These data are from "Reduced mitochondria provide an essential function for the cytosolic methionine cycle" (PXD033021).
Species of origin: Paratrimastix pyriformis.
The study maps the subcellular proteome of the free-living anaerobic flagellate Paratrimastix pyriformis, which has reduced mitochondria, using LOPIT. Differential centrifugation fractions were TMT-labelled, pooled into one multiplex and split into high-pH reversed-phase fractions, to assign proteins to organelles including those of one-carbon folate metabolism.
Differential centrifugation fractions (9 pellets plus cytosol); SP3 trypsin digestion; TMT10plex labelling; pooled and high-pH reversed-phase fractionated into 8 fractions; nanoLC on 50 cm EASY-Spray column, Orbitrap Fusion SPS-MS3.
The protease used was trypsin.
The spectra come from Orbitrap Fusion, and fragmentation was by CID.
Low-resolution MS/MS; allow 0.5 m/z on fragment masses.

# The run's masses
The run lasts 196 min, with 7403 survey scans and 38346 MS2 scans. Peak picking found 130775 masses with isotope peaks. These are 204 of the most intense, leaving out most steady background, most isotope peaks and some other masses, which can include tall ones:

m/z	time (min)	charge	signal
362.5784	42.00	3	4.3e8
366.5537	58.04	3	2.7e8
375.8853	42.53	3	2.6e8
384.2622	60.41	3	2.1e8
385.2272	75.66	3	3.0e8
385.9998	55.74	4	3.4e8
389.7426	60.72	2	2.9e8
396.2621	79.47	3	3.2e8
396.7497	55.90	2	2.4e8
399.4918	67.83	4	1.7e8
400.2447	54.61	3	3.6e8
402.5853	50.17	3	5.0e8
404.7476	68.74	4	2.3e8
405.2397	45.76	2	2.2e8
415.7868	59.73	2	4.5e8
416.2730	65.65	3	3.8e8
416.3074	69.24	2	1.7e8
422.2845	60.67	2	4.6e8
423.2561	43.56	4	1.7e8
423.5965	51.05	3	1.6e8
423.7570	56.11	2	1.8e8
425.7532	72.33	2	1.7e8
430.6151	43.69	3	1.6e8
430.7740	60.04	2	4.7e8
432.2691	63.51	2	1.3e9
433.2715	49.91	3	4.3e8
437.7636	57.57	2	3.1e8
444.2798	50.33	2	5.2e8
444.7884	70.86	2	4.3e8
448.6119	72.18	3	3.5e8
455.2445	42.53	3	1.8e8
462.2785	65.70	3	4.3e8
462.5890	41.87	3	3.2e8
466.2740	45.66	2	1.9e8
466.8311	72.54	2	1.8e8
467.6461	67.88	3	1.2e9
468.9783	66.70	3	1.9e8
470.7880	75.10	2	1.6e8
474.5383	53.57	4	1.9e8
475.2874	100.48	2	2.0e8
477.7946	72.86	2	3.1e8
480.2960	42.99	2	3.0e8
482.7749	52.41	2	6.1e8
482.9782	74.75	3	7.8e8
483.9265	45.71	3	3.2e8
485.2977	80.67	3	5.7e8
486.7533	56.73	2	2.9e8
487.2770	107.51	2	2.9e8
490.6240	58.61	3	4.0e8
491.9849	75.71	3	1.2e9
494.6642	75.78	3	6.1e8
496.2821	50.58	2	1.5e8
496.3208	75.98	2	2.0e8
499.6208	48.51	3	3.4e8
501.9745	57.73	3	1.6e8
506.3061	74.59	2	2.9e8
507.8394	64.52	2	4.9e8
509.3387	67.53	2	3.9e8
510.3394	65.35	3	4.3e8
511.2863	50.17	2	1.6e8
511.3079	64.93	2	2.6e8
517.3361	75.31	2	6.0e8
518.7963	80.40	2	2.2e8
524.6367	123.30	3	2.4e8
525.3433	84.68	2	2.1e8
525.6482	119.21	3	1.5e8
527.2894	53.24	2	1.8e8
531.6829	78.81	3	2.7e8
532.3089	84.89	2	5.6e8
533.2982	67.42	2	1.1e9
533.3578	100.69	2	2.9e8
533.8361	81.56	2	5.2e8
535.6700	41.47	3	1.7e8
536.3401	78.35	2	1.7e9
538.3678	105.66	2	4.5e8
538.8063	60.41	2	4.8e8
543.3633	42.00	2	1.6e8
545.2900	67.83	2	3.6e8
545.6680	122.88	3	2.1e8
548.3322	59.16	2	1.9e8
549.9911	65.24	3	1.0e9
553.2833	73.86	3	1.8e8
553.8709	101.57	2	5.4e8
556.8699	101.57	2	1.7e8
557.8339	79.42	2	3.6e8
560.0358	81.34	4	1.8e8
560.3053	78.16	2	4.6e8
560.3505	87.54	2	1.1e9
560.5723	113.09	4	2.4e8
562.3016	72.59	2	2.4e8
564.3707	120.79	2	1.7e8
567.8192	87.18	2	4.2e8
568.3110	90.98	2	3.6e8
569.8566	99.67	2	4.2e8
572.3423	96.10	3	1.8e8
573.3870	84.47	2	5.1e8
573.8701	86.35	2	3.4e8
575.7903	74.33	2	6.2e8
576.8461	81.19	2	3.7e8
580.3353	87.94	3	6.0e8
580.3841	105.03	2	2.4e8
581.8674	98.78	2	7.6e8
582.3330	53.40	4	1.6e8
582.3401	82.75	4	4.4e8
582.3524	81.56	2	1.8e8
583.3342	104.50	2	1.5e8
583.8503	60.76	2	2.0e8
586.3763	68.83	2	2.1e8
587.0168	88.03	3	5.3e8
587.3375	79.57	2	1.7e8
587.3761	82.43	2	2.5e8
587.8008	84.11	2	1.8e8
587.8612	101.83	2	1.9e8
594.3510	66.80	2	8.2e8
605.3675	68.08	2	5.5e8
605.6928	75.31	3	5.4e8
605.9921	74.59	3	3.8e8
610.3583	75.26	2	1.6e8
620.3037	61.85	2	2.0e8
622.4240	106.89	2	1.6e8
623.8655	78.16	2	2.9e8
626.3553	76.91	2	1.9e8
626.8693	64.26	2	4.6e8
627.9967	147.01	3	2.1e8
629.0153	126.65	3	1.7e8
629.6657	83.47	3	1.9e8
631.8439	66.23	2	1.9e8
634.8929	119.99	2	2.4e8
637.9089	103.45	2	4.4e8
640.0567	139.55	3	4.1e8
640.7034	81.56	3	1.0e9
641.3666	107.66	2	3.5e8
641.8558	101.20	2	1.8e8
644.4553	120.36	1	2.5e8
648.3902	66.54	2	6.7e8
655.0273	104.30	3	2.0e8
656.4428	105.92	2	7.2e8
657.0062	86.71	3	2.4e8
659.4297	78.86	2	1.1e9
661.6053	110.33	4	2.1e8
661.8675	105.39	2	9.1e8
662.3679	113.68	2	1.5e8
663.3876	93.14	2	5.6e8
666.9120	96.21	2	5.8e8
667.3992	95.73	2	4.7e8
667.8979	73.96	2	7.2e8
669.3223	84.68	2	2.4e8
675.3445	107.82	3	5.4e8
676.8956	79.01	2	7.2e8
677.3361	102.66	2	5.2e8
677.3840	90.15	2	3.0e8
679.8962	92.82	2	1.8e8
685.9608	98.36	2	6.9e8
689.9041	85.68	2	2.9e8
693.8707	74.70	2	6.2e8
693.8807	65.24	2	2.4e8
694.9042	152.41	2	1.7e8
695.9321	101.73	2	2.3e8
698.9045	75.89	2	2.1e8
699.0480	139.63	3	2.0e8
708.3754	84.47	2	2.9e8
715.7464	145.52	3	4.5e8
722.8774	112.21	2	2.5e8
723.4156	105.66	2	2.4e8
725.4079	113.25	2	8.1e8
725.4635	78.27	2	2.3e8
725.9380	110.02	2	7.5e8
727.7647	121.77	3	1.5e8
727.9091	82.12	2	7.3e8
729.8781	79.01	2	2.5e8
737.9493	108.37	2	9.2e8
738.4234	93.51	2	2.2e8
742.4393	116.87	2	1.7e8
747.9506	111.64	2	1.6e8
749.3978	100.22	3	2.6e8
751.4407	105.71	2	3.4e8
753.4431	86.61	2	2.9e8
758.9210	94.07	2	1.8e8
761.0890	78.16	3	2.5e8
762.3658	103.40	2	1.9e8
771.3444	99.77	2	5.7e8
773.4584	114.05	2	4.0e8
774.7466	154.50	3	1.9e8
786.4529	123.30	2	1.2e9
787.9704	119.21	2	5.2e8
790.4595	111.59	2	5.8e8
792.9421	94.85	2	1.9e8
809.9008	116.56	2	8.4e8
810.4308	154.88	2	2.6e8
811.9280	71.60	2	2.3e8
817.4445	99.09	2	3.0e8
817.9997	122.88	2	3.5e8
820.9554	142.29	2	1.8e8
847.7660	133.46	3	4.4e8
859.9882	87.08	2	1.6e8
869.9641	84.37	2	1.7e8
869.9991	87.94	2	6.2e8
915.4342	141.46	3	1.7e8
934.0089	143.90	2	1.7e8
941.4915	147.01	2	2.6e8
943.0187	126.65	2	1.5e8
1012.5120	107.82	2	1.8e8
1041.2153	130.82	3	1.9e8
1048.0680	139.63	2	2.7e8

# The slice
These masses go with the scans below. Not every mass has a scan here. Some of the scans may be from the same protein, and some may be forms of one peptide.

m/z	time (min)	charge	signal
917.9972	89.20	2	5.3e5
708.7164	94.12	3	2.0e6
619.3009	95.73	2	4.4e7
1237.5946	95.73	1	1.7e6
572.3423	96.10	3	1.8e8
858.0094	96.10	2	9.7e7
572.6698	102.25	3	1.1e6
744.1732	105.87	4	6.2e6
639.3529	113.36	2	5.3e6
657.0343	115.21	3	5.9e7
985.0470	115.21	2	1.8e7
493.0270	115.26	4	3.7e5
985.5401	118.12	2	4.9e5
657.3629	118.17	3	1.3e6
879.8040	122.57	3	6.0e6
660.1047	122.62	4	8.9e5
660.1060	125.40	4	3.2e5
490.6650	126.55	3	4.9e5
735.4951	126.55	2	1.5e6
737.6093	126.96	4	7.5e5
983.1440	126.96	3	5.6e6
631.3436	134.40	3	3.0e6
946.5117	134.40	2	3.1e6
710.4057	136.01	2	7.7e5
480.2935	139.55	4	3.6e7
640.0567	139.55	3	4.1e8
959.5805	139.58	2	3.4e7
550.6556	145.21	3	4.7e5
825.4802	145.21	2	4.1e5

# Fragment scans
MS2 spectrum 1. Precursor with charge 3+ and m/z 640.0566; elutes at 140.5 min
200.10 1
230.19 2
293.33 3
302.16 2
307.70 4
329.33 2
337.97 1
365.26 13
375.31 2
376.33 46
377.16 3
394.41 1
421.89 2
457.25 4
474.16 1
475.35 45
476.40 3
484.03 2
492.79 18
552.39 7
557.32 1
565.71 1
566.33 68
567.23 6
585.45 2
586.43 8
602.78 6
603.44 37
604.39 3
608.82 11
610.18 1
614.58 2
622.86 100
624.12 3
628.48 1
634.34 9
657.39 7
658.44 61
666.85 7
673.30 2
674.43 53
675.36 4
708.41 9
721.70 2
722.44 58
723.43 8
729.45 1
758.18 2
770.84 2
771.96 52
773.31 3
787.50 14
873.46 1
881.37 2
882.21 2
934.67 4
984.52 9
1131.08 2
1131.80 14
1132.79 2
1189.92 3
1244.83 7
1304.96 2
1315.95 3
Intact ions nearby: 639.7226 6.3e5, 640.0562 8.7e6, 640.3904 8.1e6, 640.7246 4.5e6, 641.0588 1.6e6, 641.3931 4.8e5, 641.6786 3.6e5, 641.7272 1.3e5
Proposed peptide: (+229.16)-LRDDIAAFIAQVK(+229.16)
How sure: firm
From: Cobalamin synthesis protein P47K (PAPYR_6463, A0ABQ8UME8)
Ion assignments:
307.70  b3^2
365.26  b4^2
376.33  y1
377.16  y1 isotope
421.89  b5^2
475.35  y2
476.40  y2 isotope
492.79  b7^2
566.33  b8^2
585.45  y3-H2O
586.43  a3 or y3-NH3
603.44  y3
604.39  y3 isotope
622.86  b9^2
634.34  p-H2O^3
657.39  y4-NH3
658.44  b10^2
674.43  y4
675.36  y4 isotope
722.44  b11^2
729.45  b4
771.96  b12^2
787.50  y5
934.67  y6
984.52  b7
1131.80  b8
1132.79  b8 isotope
1189.92  y9
1244.83  b9

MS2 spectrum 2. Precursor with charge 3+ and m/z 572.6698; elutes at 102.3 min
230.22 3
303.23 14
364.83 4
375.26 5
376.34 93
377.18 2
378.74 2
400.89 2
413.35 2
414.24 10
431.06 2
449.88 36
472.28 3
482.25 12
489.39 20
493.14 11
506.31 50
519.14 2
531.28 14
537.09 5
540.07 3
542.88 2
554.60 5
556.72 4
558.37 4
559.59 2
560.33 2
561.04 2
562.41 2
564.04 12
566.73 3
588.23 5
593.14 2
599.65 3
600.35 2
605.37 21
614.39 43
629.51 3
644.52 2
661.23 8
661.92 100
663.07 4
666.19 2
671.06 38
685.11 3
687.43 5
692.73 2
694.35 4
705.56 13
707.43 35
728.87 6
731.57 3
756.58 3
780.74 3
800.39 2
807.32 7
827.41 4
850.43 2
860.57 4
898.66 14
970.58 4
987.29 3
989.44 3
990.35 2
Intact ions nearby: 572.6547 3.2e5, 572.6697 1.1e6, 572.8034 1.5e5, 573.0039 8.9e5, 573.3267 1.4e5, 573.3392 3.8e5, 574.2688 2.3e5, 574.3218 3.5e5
Proposed peptide: (+229.16)-AN(+0.98)TAPAAAIESIK(+229.16)
How sure: good
From: Cobalamin synthesis protein P47K (PAPYR_6463, A0ABQ8UME8)
Ion assignments:
376.34  y1
377.18  y1 isotope
414.24  b7^2
449.88  b8^2
489.39  y2
506.31  b9^2
588.23  b4
605.37  b11-H2O^2
614.39  b11^2
661.92  b12-H2O^2
671.06  b12^2
687.43  y4-H2O
705.56  y4
756.58  b6
827.41  b7
898.66  b8

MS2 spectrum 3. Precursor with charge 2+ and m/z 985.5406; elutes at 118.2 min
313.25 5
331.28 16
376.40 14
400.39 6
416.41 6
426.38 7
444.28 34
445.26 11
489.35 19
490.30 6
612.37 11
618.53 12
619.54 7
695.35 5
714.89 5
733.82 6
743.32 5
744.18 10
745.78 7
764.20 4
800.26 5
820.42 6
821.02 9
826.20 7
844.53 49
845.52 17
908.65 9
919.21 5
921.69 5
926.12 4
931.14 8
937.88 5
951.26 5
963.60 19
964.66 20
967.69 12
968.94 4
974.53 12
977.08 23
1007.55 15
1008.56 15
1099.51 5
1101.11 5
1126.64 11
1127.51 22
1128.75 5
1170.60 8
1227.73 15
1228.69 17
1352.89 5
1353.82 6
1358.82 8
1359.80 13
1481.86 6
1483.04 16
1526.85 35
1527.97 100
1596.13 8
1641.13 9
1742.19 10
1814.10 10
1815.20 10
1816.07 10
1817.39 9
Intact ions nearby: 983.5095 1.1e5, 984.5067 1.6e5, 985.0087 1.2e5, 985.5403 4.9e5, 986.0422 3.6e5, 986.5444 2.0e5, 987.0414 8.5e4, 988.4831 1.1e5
Proposed peptide: (+229.16)-TLPAMGYYPEQ(+0.98)IK(+229.16)
How sure: firm
From: Cobalamin synthesis protein P47K (PAPYR_6463, A0ABQ8UME8)
Ion assignments:
331.28  b1
376.40  y1
416.41  a2
426.38  b2-H2O
444.28  b2
445.26  b2 isotope
489.35  y2
490.30  y2 isotope
612.37  b4
618.53  y3
764.20  y11^2
820.42  y12^2
844.53  y5
845.52  y5 isotope
963.60  b7
1007.55  y6
1126.64  b8
1170.60  y7
1227.73  y8
1352.89  b10
1358.82  y9
1481.86  b11
1526.85  y11

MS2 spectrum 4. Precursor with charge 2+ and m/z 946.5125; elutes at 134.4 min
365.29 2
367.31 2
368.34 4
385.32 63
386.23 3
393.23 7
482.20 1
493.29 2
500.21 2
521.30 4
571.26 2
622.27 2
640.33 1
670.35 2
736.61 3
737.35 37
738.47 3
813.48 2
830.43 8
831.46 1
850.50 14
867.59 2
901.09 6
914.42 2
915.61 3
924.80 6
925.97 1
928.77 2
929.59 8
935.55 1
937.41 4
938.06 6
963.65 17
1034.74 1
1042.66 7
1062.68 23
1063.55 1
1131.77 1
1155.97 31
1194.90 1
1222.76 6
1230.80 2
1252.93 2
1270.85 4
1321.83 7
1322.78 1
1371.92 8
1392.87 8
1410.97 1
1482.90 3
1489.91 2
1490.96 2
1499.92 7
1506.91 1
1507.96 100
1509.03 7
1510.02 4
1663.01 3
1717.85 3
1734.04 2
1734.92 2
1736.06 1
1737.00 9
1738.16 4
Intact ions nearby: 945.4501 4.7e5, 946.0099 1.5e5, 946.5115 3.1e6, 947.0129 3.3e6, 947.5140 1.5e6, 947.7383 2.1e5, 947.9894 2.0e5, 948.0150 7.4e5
Proposed peptide: (+229.16)-YQTDLLVC(+57.02)VADPLR
How sure: firm
From: Cobalamin synthesis protein P47K (PAPYR_6463, A0ABQ8UME8)
Ion assignments:
365.29  a1
367.31  y3-H2O
368.34  y3-NH3
385.32  y3
386.23  y3 isotope
393.23  b1
521.30  b2
737.35  b4
738.47  b4 isotope
830.43  y7
831.46  y7 isotope
850.50  b5
929.59  y8
963.65  b6
1042.66  y9
1062.68  b7
1063.55  b7 isotope
1155.97  y10
1222.76  b8
1270.85  y11
1321.83  b9
1322.78  b9 isotope
1371.92  y12
1392.87  b10
1482.90  y13-NH3
1489.91  b11-H2O
1499.92  y13
1507.96  b11
1509.03  b11 isotope

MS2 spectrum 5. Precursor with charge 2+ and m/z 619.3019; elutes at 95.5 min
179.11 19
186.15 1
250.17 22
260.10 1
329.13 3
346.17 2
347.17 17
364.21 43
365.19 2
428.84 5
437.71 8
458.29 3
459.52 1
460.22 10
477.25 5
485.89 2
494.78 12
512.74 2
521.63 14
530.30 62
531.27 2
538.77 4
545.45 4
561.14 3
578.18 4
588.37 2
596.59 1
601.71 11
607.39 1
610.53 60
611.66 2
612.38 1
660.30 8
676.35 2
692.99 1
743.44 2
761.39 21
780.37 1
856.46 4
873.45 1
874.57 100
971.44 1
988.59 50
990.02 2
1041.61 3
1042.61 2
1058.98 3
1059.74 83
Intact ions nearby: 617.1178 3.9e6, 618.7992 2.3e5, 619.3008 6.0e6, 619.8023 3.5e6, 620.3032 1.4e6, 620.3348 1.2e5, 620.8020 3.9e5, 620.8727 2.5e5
Proposed peptide: (+229.16)-DLSDTINAC(+57.02)
How sure: firm
From: Cobalamin synthesis protein P47K (PAPYR_6463, A0ABQ8UME8)
Ion assignments:
179.11  y1
250.17  y2
346.17  y3-H2O
347.17  y3-NH3
364.21  y3
365.19  y3 isotope
458.29  b2
460.22  y4-NH3
477.25  y4
545.45  b3
578.18  y5
610.53  p-H2O^2
660.30  b4
676.35  y6-NH3
743.44  b5-H2O
761.39  b5
856.46  b6-H2O
874.57  b6
988.59  b7
1041.61  b8-H2O
1059.74  b8

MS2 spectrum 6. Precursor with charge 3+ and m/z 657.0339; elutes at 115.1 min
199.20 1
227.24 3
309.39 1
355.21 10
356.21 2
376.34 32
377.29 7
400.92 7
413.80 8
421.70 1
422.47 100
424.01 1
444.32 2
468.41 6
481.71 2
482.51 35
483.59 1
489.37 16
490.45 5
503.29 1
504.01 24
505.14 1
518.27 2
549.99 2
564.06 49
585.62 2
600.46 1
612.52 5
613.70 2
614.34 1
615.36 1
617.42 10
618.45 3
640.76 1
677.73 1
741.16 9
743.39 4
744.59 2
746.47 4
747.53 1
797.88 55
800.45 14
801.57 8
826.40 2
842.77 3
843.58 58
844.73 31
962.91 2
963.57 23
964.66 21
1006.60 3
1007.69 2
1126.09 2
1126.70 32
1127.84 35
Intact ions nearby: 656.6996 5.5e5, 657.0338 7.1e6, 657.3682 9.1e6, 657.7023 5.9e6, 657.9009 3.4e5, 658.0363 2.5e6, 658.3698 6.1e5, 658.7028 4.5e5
Compared with scan 3, this peptide measures about 0.99 Da lighter. Recurring here: that scan's b2, b7, b8, y1 and y2.
Proposed peptide: (+229.16)-TLPAMGYYPEQIK(+229.16)
How sure: firm
From: Cobalamin synthesis protein P47K (PAPYR_6463, A0ABQ8UME8)
Ion assignments:
376.34  y1
377.29  y1 isotope
400.92  b6^2
422.47  y5^2
444.32  b2
482.51  b7^2
489.37  y2
490.45  y2 isotope
504.01  y6^2
564.06  b8^2
617.42  y3
618.45  y3 isotope
741.16  b11^2
743.39  b5
744.59  b5 isotope
746.47  y4
747.53  y4 isotope
797.88  b12^2
800.45  b6
801.57  b6 isotope
843.58  y5
844.73  y5 isotope
963.57  b7
1006.60  y6
1007.69  y6 isotope
1126.70  b8

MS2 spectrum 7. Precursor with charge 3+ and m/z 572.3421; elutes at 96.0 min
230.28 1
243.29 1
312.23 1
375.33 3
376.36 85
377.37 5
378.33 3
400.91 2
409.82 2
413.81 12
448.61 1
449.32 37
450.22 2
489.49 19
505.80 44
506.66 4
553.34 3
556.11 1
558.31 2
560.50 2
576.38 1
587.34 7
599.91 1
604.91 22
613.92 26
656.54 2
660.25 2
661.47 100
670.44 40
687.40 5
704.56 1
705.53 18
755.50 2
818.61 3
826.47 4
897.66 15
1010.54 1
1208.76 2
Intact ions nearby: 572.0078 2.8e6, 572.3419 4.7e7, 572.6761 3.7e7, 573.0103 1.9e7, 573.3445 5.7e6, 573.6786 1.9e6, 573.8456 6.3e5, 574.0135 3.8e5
Against scan 2, this peptide measures about 0.98 Da lighter. Shared peaks include scan 2's b7^2, b11^2, y1, y2 and y4.
Proposed peptide: (+229.16)-ANTAPAAAIESIK(+229.16)
How sure: firm
From: Cobalamin synthesis protein P47K (PAPYR_6463, A0ABQ8UME8)
Ion assignments:
376.36  y1
377.37  y1 isotope
409.82  y5^2
413.81  b7^2
449.32  b8^2
489.49  y2
505.80  b9^2
587.34  b4
604.91  b11-H2O^2
613.92  b11^2
661.47  b12-H2O^2
670.44  b12^2
687.40  y4-H2O
705.53  y4
755.50  b6
818.61  y5
826.47  b7
897.66  b8

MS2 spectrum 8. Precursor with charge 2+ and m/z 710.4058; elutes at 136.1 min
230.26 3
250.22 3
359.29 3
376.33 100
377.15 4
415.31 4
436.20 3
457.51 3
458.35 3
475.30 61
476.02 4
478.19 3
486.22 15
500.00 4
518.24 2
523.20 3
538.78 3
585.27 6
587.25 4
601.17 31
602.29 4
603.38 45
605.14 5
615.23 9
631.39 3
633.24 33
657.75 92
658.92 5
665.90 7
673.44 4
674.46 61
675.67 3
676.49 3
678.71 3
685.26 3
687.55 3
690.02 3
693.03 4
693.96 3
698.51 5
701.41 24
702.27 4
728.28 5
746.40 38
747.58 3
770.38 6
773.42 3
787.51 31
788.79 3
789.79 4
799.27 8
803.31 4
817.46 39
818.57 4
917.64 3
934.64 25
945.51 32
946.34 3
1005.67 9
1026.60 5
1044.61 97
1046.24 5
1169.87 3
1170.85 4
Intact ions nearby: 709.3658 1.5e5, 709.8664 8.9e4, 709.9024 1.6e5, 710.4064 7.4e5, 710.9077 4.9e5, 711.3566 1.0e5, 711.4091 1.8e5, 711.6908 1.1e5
Relative to scan 1, this peptide measures about 498.35 Da lighter. Recurring here: that scan's y1, y2, y3, y4, y5 and y6. Shifted by that mass: that scan's b7 to 486.22 (b5 here), b8 to 633.24 (b6 here), b9 to 746.40 (b7 here).
Proposed peptide: DDIAAFIAQVK(+229.16)
How sure: firm
From: Cobalamin synthesis protein P47K (PAPYR_6463, A0ABQ8UME8)
Ion assignments:
359.29  y1-NH3
376.33  y1
377.15  y1 isotope
415.31  b4
458.35  y2-NH3
475.30  y2
486.22  b5
603.38  y3
615.23  b6-H2O
633.24  b6
674.46  y4
701.41  p-H2O^2
746.40  b7
747.58  b7 isotope
787.51  y5
817.46  b8
818.57  b8 isotope
917.64  y6-NH3
934.64  y6
945.51  b9
946.34  b9 isotope
1005.67  y7
1026.60  b10-H2O
1044.61  b10

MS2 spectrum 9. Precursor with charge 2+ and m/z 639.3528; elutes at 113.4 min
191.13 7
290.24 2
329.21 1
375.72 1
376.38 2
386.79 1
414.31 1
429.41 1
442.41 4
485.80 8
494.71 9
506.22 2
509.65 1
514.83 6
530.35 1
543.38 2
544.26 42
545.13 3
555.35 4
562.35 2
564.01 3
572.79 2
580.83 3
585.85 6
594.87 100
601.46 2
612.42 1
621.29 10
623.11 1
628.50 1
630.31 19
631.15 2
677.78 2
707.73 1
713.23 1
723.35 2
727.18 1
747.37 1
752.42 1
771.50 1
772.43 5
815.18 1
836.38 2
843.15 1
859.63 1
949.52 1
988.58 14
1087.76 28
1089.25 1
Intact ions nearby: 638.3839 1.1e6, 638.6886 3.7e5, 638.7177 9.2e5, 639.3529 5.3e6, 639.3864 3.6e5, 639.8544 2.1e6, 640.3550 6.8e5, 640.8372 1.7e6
Proposed peptide: (+229.16)-VILGC(+57.02)SEVTA
How sure: firm
From: Cobalamin synthesis protein P47K (PAPYR_6463, A0ABQ8UME8)
Ion assignments:
191.13  y2
290.24  y3
442.41  b2
555.35  b3
630.31  p-H2O^2
723.35  y7
772.43  b5
836.38  y8
988.58  b7
1087.76  b8

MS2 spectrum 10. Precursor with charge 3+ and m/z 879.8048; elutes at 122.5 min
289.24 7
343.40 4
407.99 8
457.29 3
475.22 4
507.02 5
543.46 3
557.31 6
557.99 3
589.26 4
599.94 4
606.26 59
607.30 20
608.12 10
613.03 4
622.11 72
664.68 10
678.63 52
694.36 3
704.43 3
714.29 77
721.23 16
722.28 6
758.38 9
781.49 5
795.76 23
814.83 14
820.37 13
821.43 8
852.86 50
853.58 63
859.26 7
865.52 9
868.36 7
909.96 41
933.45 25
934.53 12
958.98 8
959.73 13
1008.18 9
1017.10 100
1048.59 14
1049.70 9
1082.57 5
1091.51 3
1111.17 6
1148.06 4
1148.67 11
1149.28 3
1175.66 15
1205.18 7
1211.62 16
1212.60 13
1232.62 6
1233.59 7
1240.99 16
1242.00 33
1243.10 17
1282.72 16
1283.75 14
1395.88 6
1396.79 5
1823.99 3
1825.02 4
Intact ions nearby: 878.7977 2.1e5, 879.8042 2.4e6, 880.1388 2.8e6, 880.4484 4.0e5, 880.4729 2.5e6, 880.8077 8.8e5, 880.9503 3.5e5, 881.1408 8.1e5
Proposed peptide: (+229.16)-INK(+229.16)PTTQ(+0.98)IAYDLVDMGENR
How sure: good
From: Cobalamin synthesis protein P47K (PAPYR_6463, A0ABQ8UME8)
Ion assignments:
289.24  y2
343.40  b1
407.99  b3^2
475.22  y4
507.02  b5^2
589.26  y5-NH3
606.26  y5
607.30  y5 isotope
622.11  b7^2
678.63  b8^2
704.43  y6-NH3
714.29  b9^2
721.23  y6
722.28  y6 isotope
795.76  b10^2
814.83  b3
820.37  y7
821.43  y7 isotope
852.86  b11^2
909.96  b12^2
933.45  y8
934.53  y8 isotope
1048.59  y9
1049.70  y9 isotope
1091.51  y17^2
1148.06  y18^2
1211.62  y10
1212.60  y10 isotope
1232.62  b18^2
1282.72  y11
1283.75  y11 isotope
1395.88  y12
1396.79  y12 isotope
1823.99  y16
1825.02  y16 isotope

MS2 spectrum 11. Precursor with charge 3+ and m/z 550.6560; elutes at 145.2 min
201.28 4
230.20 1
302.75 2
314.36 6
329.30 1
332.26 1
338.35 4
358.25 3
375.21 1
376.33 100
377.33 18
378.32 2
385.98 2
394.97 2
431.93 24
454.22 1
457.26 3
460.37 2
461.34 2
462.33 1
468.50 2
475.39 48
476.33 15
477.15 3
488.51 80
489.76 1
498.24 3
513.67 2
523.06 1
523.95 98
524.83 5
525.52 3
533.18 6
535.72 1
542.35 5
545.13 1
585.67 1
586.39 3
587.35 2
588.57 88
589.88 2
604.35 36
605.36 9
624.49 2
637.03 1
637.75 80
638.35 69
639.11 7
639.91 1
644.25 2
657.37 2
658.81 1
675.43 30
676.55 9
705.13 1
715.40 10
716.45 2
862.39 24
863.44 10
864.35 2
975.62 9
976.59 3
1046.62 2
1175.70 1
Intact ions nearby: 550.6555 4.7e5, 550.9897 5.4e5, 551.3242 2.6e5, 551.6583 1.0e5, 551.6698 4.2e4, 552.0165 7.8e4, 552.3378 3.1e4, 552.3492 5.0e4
Relative to scan 1, the neutral mass is about 268.20 Da lighter. Recurring here: scan 1's y1 and y2. Shifted by that mass, divided by the ion's charge: that scan's b8^2 to 431.93 (b6^2 here), b9^2 to 488.51 (b7^2 here), b10^2 to 523.95 (b8^2 here), b11^2 to 588.57 (b9^2 here), b12^2 to 637.75 (b10^2 here).
Proposed peptide: (+229.16)-DDIAAFIAQ(+0.98)VK(+229.16)
How sure: firm
From: Cobalamin synthesis protein P47K (PAPYR_6463, A0ABQ8UME8)
Ion assignments:
338.35  y4^2
376.33  y1
377.33  y1 isotope
394.97  y5^2
431.93  b6^2
457.26  y2-H2O
468.50  y6^2
475.39  y2
476.33  y2 isotope
488.51  b7^2
523.95  b8^2
586.39  y3-H2O
588.57  b9^2
604.35  y3
605.36  y3 isotope
637.75  b10^2
675.43  y4
676.55  y4 isotope
715.40  b5
716.45  b5 isotope
862.39  b6
863.44  b6 isotope
975.62  b7
976.59  b7 isotope
1046.62  b8

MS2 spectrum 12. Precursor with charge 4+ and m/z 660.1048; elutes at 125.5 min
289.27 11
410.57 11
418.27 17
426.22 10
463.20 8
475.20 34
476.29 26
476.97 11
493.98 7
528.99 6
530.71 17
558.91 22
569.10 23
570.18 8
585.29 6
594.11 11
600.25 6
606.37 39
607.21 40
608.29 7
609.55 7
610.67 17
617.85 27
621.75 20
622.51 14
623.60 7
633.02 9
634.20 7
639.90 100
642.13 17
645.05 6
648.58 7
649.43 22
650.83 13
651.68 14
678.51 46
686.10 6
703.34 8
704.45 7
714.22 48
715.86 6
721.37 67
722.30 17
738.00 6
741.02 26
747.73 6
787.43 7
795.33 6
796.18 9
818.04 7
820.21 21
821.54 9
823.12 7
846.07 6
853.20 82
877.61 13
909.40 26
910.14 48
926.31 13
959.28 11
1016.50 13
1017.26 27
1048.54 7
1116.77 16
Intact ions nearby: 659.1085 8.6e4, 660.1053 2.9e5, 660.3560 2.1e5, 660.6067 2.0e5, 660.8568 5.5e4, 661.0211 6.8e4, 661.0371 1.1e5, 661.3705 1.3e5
The same neutral mass as scan 10, at another charge, but 3 min later. A modification may sit on another residue here, which would move the fragments between the two sites. Recurring here: scan 10's b8^2, b9^2, b11^2, y2, y4, y5, y6 and y9.
Proposed peptide: (+229.16)-IN(+0.98)K(+229.16)PTTQIAYDLVDMGENR
How sure: tentative
Lower-ranked matches: (+229.16)-INK(+229.16)PTTQ(+0.98)IAYDLVDMGENR (tentative)
From: Cobalamin synthesis protein P47K (PAPYR_6463, A0ABQ8UME8)
Ion assignments (top candidate):
289.27  y2
418.27  y3
475.20  y4
606.37  y5
633.02  y11-H2O^2
642.13  y11^2
678.51  b8^2
703.34  y6-H2O
714.22  b9^2
721.37  y6
722.30  y6 isotope
853.20  b11^2
959.28  b13^2
1016.50  b14^2
1048.54  y9

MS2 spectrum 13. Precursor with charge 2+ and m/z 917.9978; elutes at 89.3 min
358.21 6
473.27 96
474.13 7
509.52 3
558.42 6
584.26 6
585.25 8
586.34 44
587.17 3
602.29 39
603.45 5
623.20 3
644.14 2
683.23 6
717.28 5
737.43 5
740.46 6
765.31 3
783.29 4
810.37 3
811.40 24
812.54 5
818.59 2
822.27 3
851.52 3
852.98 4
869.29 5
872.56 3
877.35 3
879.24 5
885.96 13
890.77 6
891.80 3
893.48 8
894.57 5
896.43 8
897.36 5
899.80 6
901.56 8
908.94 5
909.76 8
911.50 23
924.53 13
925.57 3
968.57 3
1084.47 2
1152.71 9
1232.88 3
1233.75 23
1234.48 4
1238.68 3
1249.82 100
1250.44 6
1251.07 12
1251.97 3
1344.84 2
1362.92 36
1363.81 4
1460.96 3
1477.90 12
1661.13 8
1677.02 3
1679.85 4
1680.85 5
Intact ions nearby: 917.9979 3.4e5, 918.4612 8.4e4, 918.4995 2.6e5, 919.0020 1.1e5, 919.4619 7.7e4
Proposed peptide: (+229.16)-QDIPGALPPDQVAER
How sure: firm
From: ADP-ribosylation factor 1 (PAPYR_5603, A0ABQ8UMD0)
Ion assignments:
473.27  b2
558.42  a3
584.26  y5-H2O
585.25  y5-NH3
586.34  b3
587.17  b3 isotope
602.29  y5
603.45  y5 isotope
717.28  y6
740.46  b5
811.40  b6
812.54  b6 isotope
893.48  y8-H2O
896.43  a7
911.50  y8
924.53  b7
925.57  b7 isotope
1152.71  y11
1233.75  b10
1249.82  y12
1362.92  y13
1363.81  y13 isotope
1477.90  y14

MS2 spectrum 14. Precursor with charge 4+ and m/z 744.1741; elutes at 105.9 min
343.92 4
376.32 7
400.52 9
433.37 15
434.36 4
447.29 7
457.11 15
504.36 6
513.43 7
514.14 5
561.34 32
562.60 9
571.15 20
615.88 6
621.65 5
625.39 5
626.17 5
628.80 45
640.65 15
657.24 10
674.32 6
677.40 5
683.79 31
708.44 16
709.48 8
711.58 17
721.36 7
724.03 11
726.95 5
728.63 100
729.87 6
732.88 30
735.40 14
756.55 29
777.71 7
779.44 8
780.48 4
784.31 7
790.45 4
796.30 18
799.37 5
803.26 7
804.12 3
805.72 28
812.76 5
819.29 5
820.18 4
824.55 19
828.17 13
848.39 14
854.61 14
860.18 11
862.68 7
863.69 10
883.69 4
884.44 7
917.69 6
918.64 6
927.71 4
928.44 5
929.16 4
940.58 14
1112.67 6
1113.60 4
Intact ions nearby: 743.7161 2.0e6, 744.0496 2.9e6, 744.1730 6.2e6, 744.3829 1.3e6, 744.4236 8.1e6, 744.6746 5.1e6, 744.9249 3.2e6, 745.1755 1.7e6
Proposed peptide: (+229.16)-K(+229.16)VLLIDDGPTLTHGEM(+15.99)AFGAGK(+229.16)
How sure: firm
From: Cobalamin synthesis protein P47K (PAPYR_6463, A0ABQ8UME8)
Ion assignments:
376.32  y1
400.52  b3^2
433.37  y2
434.36  y2 isotope
457.11  b4^2
504.36  y3
561.34  y4
571.15  b6^2
628.80  b7^2
640.65  b14^3
657.24  b8^2
683.79  b15^3
708.44  y5
709.48  y5 isotope
732.88  y12^2 or b16^3
779.44  y6
780.48  y6 isotope
812.76  b11^2
860.18  y15^2
917.69  y16^2
1112.67  y9
1113.60  y9 isotope

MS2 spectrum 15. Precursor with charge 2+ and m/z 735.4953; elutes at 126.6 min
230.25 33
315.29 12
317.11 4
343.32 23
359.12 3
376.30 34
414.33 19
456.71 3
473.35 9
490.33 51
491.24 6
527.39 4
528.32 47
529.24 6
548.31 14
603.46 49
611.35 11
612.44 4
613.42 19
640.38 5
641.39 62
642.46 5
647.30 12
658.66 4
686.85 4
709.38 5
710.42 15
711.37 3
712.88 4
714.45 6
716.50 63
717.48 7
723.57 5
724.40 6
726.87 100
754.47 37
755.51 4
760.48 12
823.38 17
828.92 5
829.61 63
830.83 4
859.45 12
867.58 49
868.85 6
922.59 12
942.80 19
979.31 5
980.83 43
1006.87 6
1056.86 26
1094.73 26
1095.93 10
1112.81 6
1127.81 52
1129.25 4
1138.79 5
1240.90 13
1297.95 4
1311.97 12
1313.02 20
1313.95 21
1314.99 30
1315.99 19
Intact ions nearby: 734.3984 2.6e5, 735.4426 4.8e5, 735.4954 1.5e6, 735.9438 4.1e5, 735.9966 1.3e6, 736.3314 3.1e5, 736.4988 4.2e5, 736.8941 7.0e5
Proposed peptide: (+229.16)-IANIILINK(+229.16)
How sure: firm
From: Cobalamin synthesis protein P47K (PAPYR_6463, A0ABQ8UME8)
Ion assignments:
315.29  a1
343.32  b1
376.30  y1
414.33  b2
473.35  y2-NH3
490.33  y2
491.24  y2 isotope
528.32  b3
529.24  b3 isotope
603.46  y3
613.42  a4
641.39  b4
642.46  b4 isotope
716.50  y4
717.48  y4 isotope
726.87  p-H2O^2
754.47  b5
755.51  b5 isotope
829.61  y5
867.58  b6
942.80  y6
980.83  b7
1056.86  y7
1094.73  b8
1127.81  y8

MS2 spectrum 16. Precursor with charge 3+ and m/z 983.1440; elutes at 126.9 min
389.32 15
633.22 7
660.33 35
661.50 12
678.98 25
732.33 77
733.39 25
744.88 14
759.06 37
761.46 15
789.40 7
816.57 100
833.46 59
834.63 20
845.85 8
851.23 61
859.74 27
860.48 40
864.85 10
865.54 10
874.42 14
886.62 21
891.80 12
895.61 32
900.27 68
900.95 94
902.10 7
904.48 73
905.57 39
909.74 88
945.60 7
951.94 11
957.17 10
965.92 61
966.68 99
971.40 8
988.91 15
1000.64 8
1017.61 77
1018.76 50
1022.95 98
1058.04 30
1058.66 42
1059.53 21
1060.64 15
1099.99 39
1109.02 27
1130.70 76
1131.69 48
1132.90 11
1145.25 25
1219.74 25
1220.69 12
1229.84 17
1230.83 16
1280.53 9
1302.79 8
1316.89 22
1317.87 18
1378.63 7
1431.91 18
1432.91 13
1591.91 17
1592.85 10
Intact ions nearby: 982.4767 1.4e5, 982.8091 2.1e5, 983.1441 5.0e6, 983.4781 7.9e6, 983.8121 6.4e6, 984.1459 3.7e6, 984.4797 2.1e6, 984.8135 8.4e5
Compared with scan 5, this peptide measures about 1709.82 Da heavier. The peaks in common include that scan's b4, b5 and b6.
Proposed peptide: (+229.16)-DLSDTINAC(+57.02)HC(+57.02)DSVIIATPMDLTR
How sure: firm
From: Cobalamin synthesis protein P47K (PAPYR_6463, A0ABQ8UME8)
Ion assignments:
389.32  y3
660.33  b4
661.50  b4 isotope
678.98  b10^2
732.33  y6
733.39  y6 isotope
759.06  b11^2
761.46  b5
816.57  b12^2
833.46  y7
834.63  y7 isotope
859.74  b13^2
864.85  y15^2
874.42  b6
904.48  y8
905.57  y8 isotope
909.74  b14^2
957.17  b15-H2O^2
965.92  b15^2
1000.64  y9-NH3
1017.61  y9
1018.76  y9 isotope
1022.95  b16^2
1058.04  b17^2
1109.02  b18^2
1130.70  y10
1131.69  y10 isotope
1219.74  b9
1220.69  b9 isotope
1229.84  y11
1230.83  y11 isotope
1280.53  b21^2
1316.89  y12
1317.87  y12 isotope
1431.91  y13
1432.91  y13 isotope
1591.91  y14
1592.85  y14 isotope

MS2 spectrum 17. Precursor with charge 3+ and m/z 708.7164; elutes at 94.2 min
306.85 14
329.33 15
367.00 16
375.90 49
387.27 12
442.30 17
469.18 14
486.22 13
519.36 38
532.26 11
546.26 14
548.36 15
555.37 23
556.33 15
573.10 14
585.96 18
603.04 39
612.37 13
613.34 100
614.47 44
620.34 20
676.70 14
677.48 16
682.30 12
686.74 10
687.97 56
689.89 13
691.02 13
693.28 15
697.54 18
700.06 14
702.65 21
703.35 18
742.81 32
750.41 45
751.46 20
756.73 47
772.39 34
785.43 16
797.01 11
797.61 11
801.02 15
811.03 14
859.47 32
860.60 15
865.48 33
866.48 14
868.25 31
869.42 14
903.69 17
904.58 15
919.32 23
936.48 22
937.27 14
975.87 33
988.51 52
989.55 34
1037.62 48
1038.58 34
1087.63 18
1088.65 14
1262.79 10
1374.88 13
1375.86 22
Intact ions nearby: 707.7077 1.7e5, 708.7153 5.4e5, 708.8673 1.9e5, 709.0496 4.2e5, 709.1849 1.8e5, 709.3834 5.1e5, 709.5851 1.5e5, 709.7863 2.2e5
Compared with scan 9, this peptide measures about 846.44 Da heavier. Shared peaks include scan 9's b2, b3, b5, b7 and b8. Shifted by that mass: scan 9's y2 to 1037.62 (y9 here).
Proposed peptide: (+229.16)-VILGC(+57.02)SEVTADHPEVIR
How sure: firm
From: Cobalamin synthesis protein P47K (PAPYR_6463, A0ABQ8UME8)
Ion assignments:
329.33  b1
375.90  y6^2
387.27  y3
442.30  b2
469.18  y8^2
519.36  y9^2
555.37  b3
585.96  b9-H2O^2
612.37  b4
613.34  y5
614.47  y5 isotope
676.70  y12^2
687.97  b11^2
702.65  p-H2O^3
750.41  y6
751.46  y6 isotope
756.73  y13^2 or b12^2
772.39  b5
785.43  y14^2
859.47  b6
860.60  b6 isotope
865.48  y7
866.48  y7 isotope
936.48  y8
975.87  b16^2
988.51  b7
989.55  b7 isotope
1037.62  y9
1038.58  y9 isotope
1087.63  b8
1088.65  b8 isotope

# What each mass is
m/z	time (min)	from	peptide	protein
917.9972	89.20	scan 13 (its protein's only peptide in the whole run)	(+229.16)-QDIPGALPPDQVAER	ADP-ribosylation factor 1 (A0ABQ8UMD0) (rests on one peptide)
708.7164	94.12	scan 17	(+229.16)-VILGC(+57.02)SEVTADHPEVIR	Cobalamin synthesis protein P47K (A0ABQ8UME8)
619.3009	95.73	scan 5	(+229.16)-DLSDTINAC(+57.02)	Cobalamin synthesis protein P47K (A0ABQ8UME8)
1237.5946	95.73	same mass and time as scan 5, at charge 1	(+229.16)-DLSDTINAC(+57.02)	Cobalamin synthesis protein P47K (A0ABQ8UME8)
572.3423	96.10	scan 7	(+229.16)-ANTAPAAAIESIK(+229.16)	Cobalamin synthesis protein P47K (A0ABQ8UME8)
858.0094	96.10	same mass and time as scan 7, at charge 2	(+229.16)-ANTAPAAAIESIK(+229.16)	Cobalamin synthesis protein P47K (A0ABQ8UME8)
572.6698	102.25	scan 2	(+229.16)-AN(+0.98)TAPAAAIESIK(+229.16)	Cobalamin synthesis protein P47K (A0ABQ8UME8)
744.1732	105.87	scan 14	(+229.16)-K(+229.16)VLLIDDGPTLTHGEM(+15.99)AFGAGK(+229.16)	Cobalamin synthesis protein P47K (A0ABQ8UME8)
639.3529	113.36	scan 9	(+229.16)-VILGC(+57.02)SEVTA	Cobalamin synthesis protein P47K (A0ABQ8UME8)
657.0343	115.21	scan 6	(+229.16)-TLPAMGYYPEQIK(+229.16)	Cobalamin synthesis protein P47K (A0ABQ8UME8)
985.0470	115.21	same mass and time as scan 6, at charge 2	(+229.16)-TLPAMGYYPEQIK(+229.16)	Cobalamin synthesis protein P47K (A0ABQ8UME8)
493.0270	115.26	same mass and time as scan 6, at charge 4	(+229.16)-TLPAMGYYPEQIK(+229.16)	Cobalamin synthesis protein P47K (A0ABQ8UME8)
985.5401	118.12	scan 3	(+229.16)-TLPAMGYYPEQ(+0.98)IK(+229.16)	Cobalamin synthesis protein P47K (A0ABQ8UME8)
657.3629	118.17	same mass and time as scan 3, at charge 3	(+229.16)-TLPAMGYYPEQ(+0.98)IK(+229.16)	Cobalamin synthesis protein P47K (A0ABQ8UME8)
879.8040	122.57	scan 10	(+229.16)-INK(+229.16)PTTQ(+0.98)IAYDLVDMGENR	Cobalamin synthesis protein P47K (A0ABQ8UME8)
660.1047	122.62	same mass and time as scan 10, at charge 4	(+229.16)-INK(+229.16)PTTQ(+0.98)IAYDLVDMGENR	Cobalamin synthesis protein P47K (A0ABQ8UME8)
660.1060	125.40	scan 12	(+229.16)-IN(+0.98)K(+229.16)PTTQIAYDLVDMGENR (site uncertain)	Cobalamin synthesis protein P47K (A0ABQ8UME8)
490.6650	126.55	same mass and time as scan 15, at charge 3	(+229.16)-IANIILINK(+229.16)	Cobalamin synthesis protein P47K (A0ABQ8UME8)
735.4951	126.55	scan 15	(+229.16)-IANIILINK(+229.16)	Cobalamin synthesis protein P47K (A0ABQ8UME8)
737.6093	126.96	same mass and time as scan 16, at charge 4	(+229.16)-DLSDTINAC(+57.02)HC(+57.02)DSVIIATPMDLTR	Cobalamin synthesis protein P47K (A0ABQ8UME8)
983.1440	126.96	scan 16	(+229.16)-DLSDTINAC(+57.02)HC(+57.02)DSVIIATPMDLTR	Cobalamin synthesis protein P47K (A0ABQ8UME8)
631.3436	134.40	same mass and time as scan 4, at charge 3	(+229.16)-YQTDLLVC(+57.02)VADPLR	Cobalamin synthesis protein P47K (A0ABQ8UME8)
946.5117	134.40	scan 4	(+229.16)-YQTDLLVC(+57.02)VADPLR	Cobalamin synthesis protein P47K (A0ABQ8UME8)
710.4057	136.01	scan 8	DDIAAFIAQVK(+229.16)	Cobalamin synthesis protein P47K (A0ABQ8UME8)
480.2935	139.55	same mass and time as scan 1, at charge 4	(+229.16)-LRDDIAAFIAQVK(+229.16)	Cobalamin synthesis protein P47K (A0ABQ8UME8)
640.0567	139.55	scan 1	(+229.16)-LRDDIAAFIAQVK(+229.16)	Cobalamin synthesis protein P47K (A0ABQ8UME8)
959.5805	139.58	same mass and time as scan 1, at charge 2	(+229.16)-LRDDIAAFIAQVK(+229.16)	Cobalamin synthesis protein P47K (A0ABQ8UME8)
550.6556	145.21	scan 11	(+229.16)-DDIAAFIAQ(+0.98)VK(+229.16)	Cobalamin synthesis protein P47K (A0ABQ8UME8)
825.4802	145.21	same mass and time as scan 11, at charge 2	(+229.16)-DDIAAFIAQ(+0.98)VK(+229.16)	Cobalamin synthesis protein P47K (A0ABQ8UME8)

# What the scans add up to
- Scans 1, 2, 3, 4, 5, 6, 7, 8, 9, 10, 11, 12, 14, 15, 16 and 17: 12 peptides of Cobalamin synthesis protein P47K (PAPYR_6463, A0ABQ8UME8). These scans cover residues 794-807, 823-844, 856-872, 875-896, 931-967 and 971-1002 of its 1007 residues.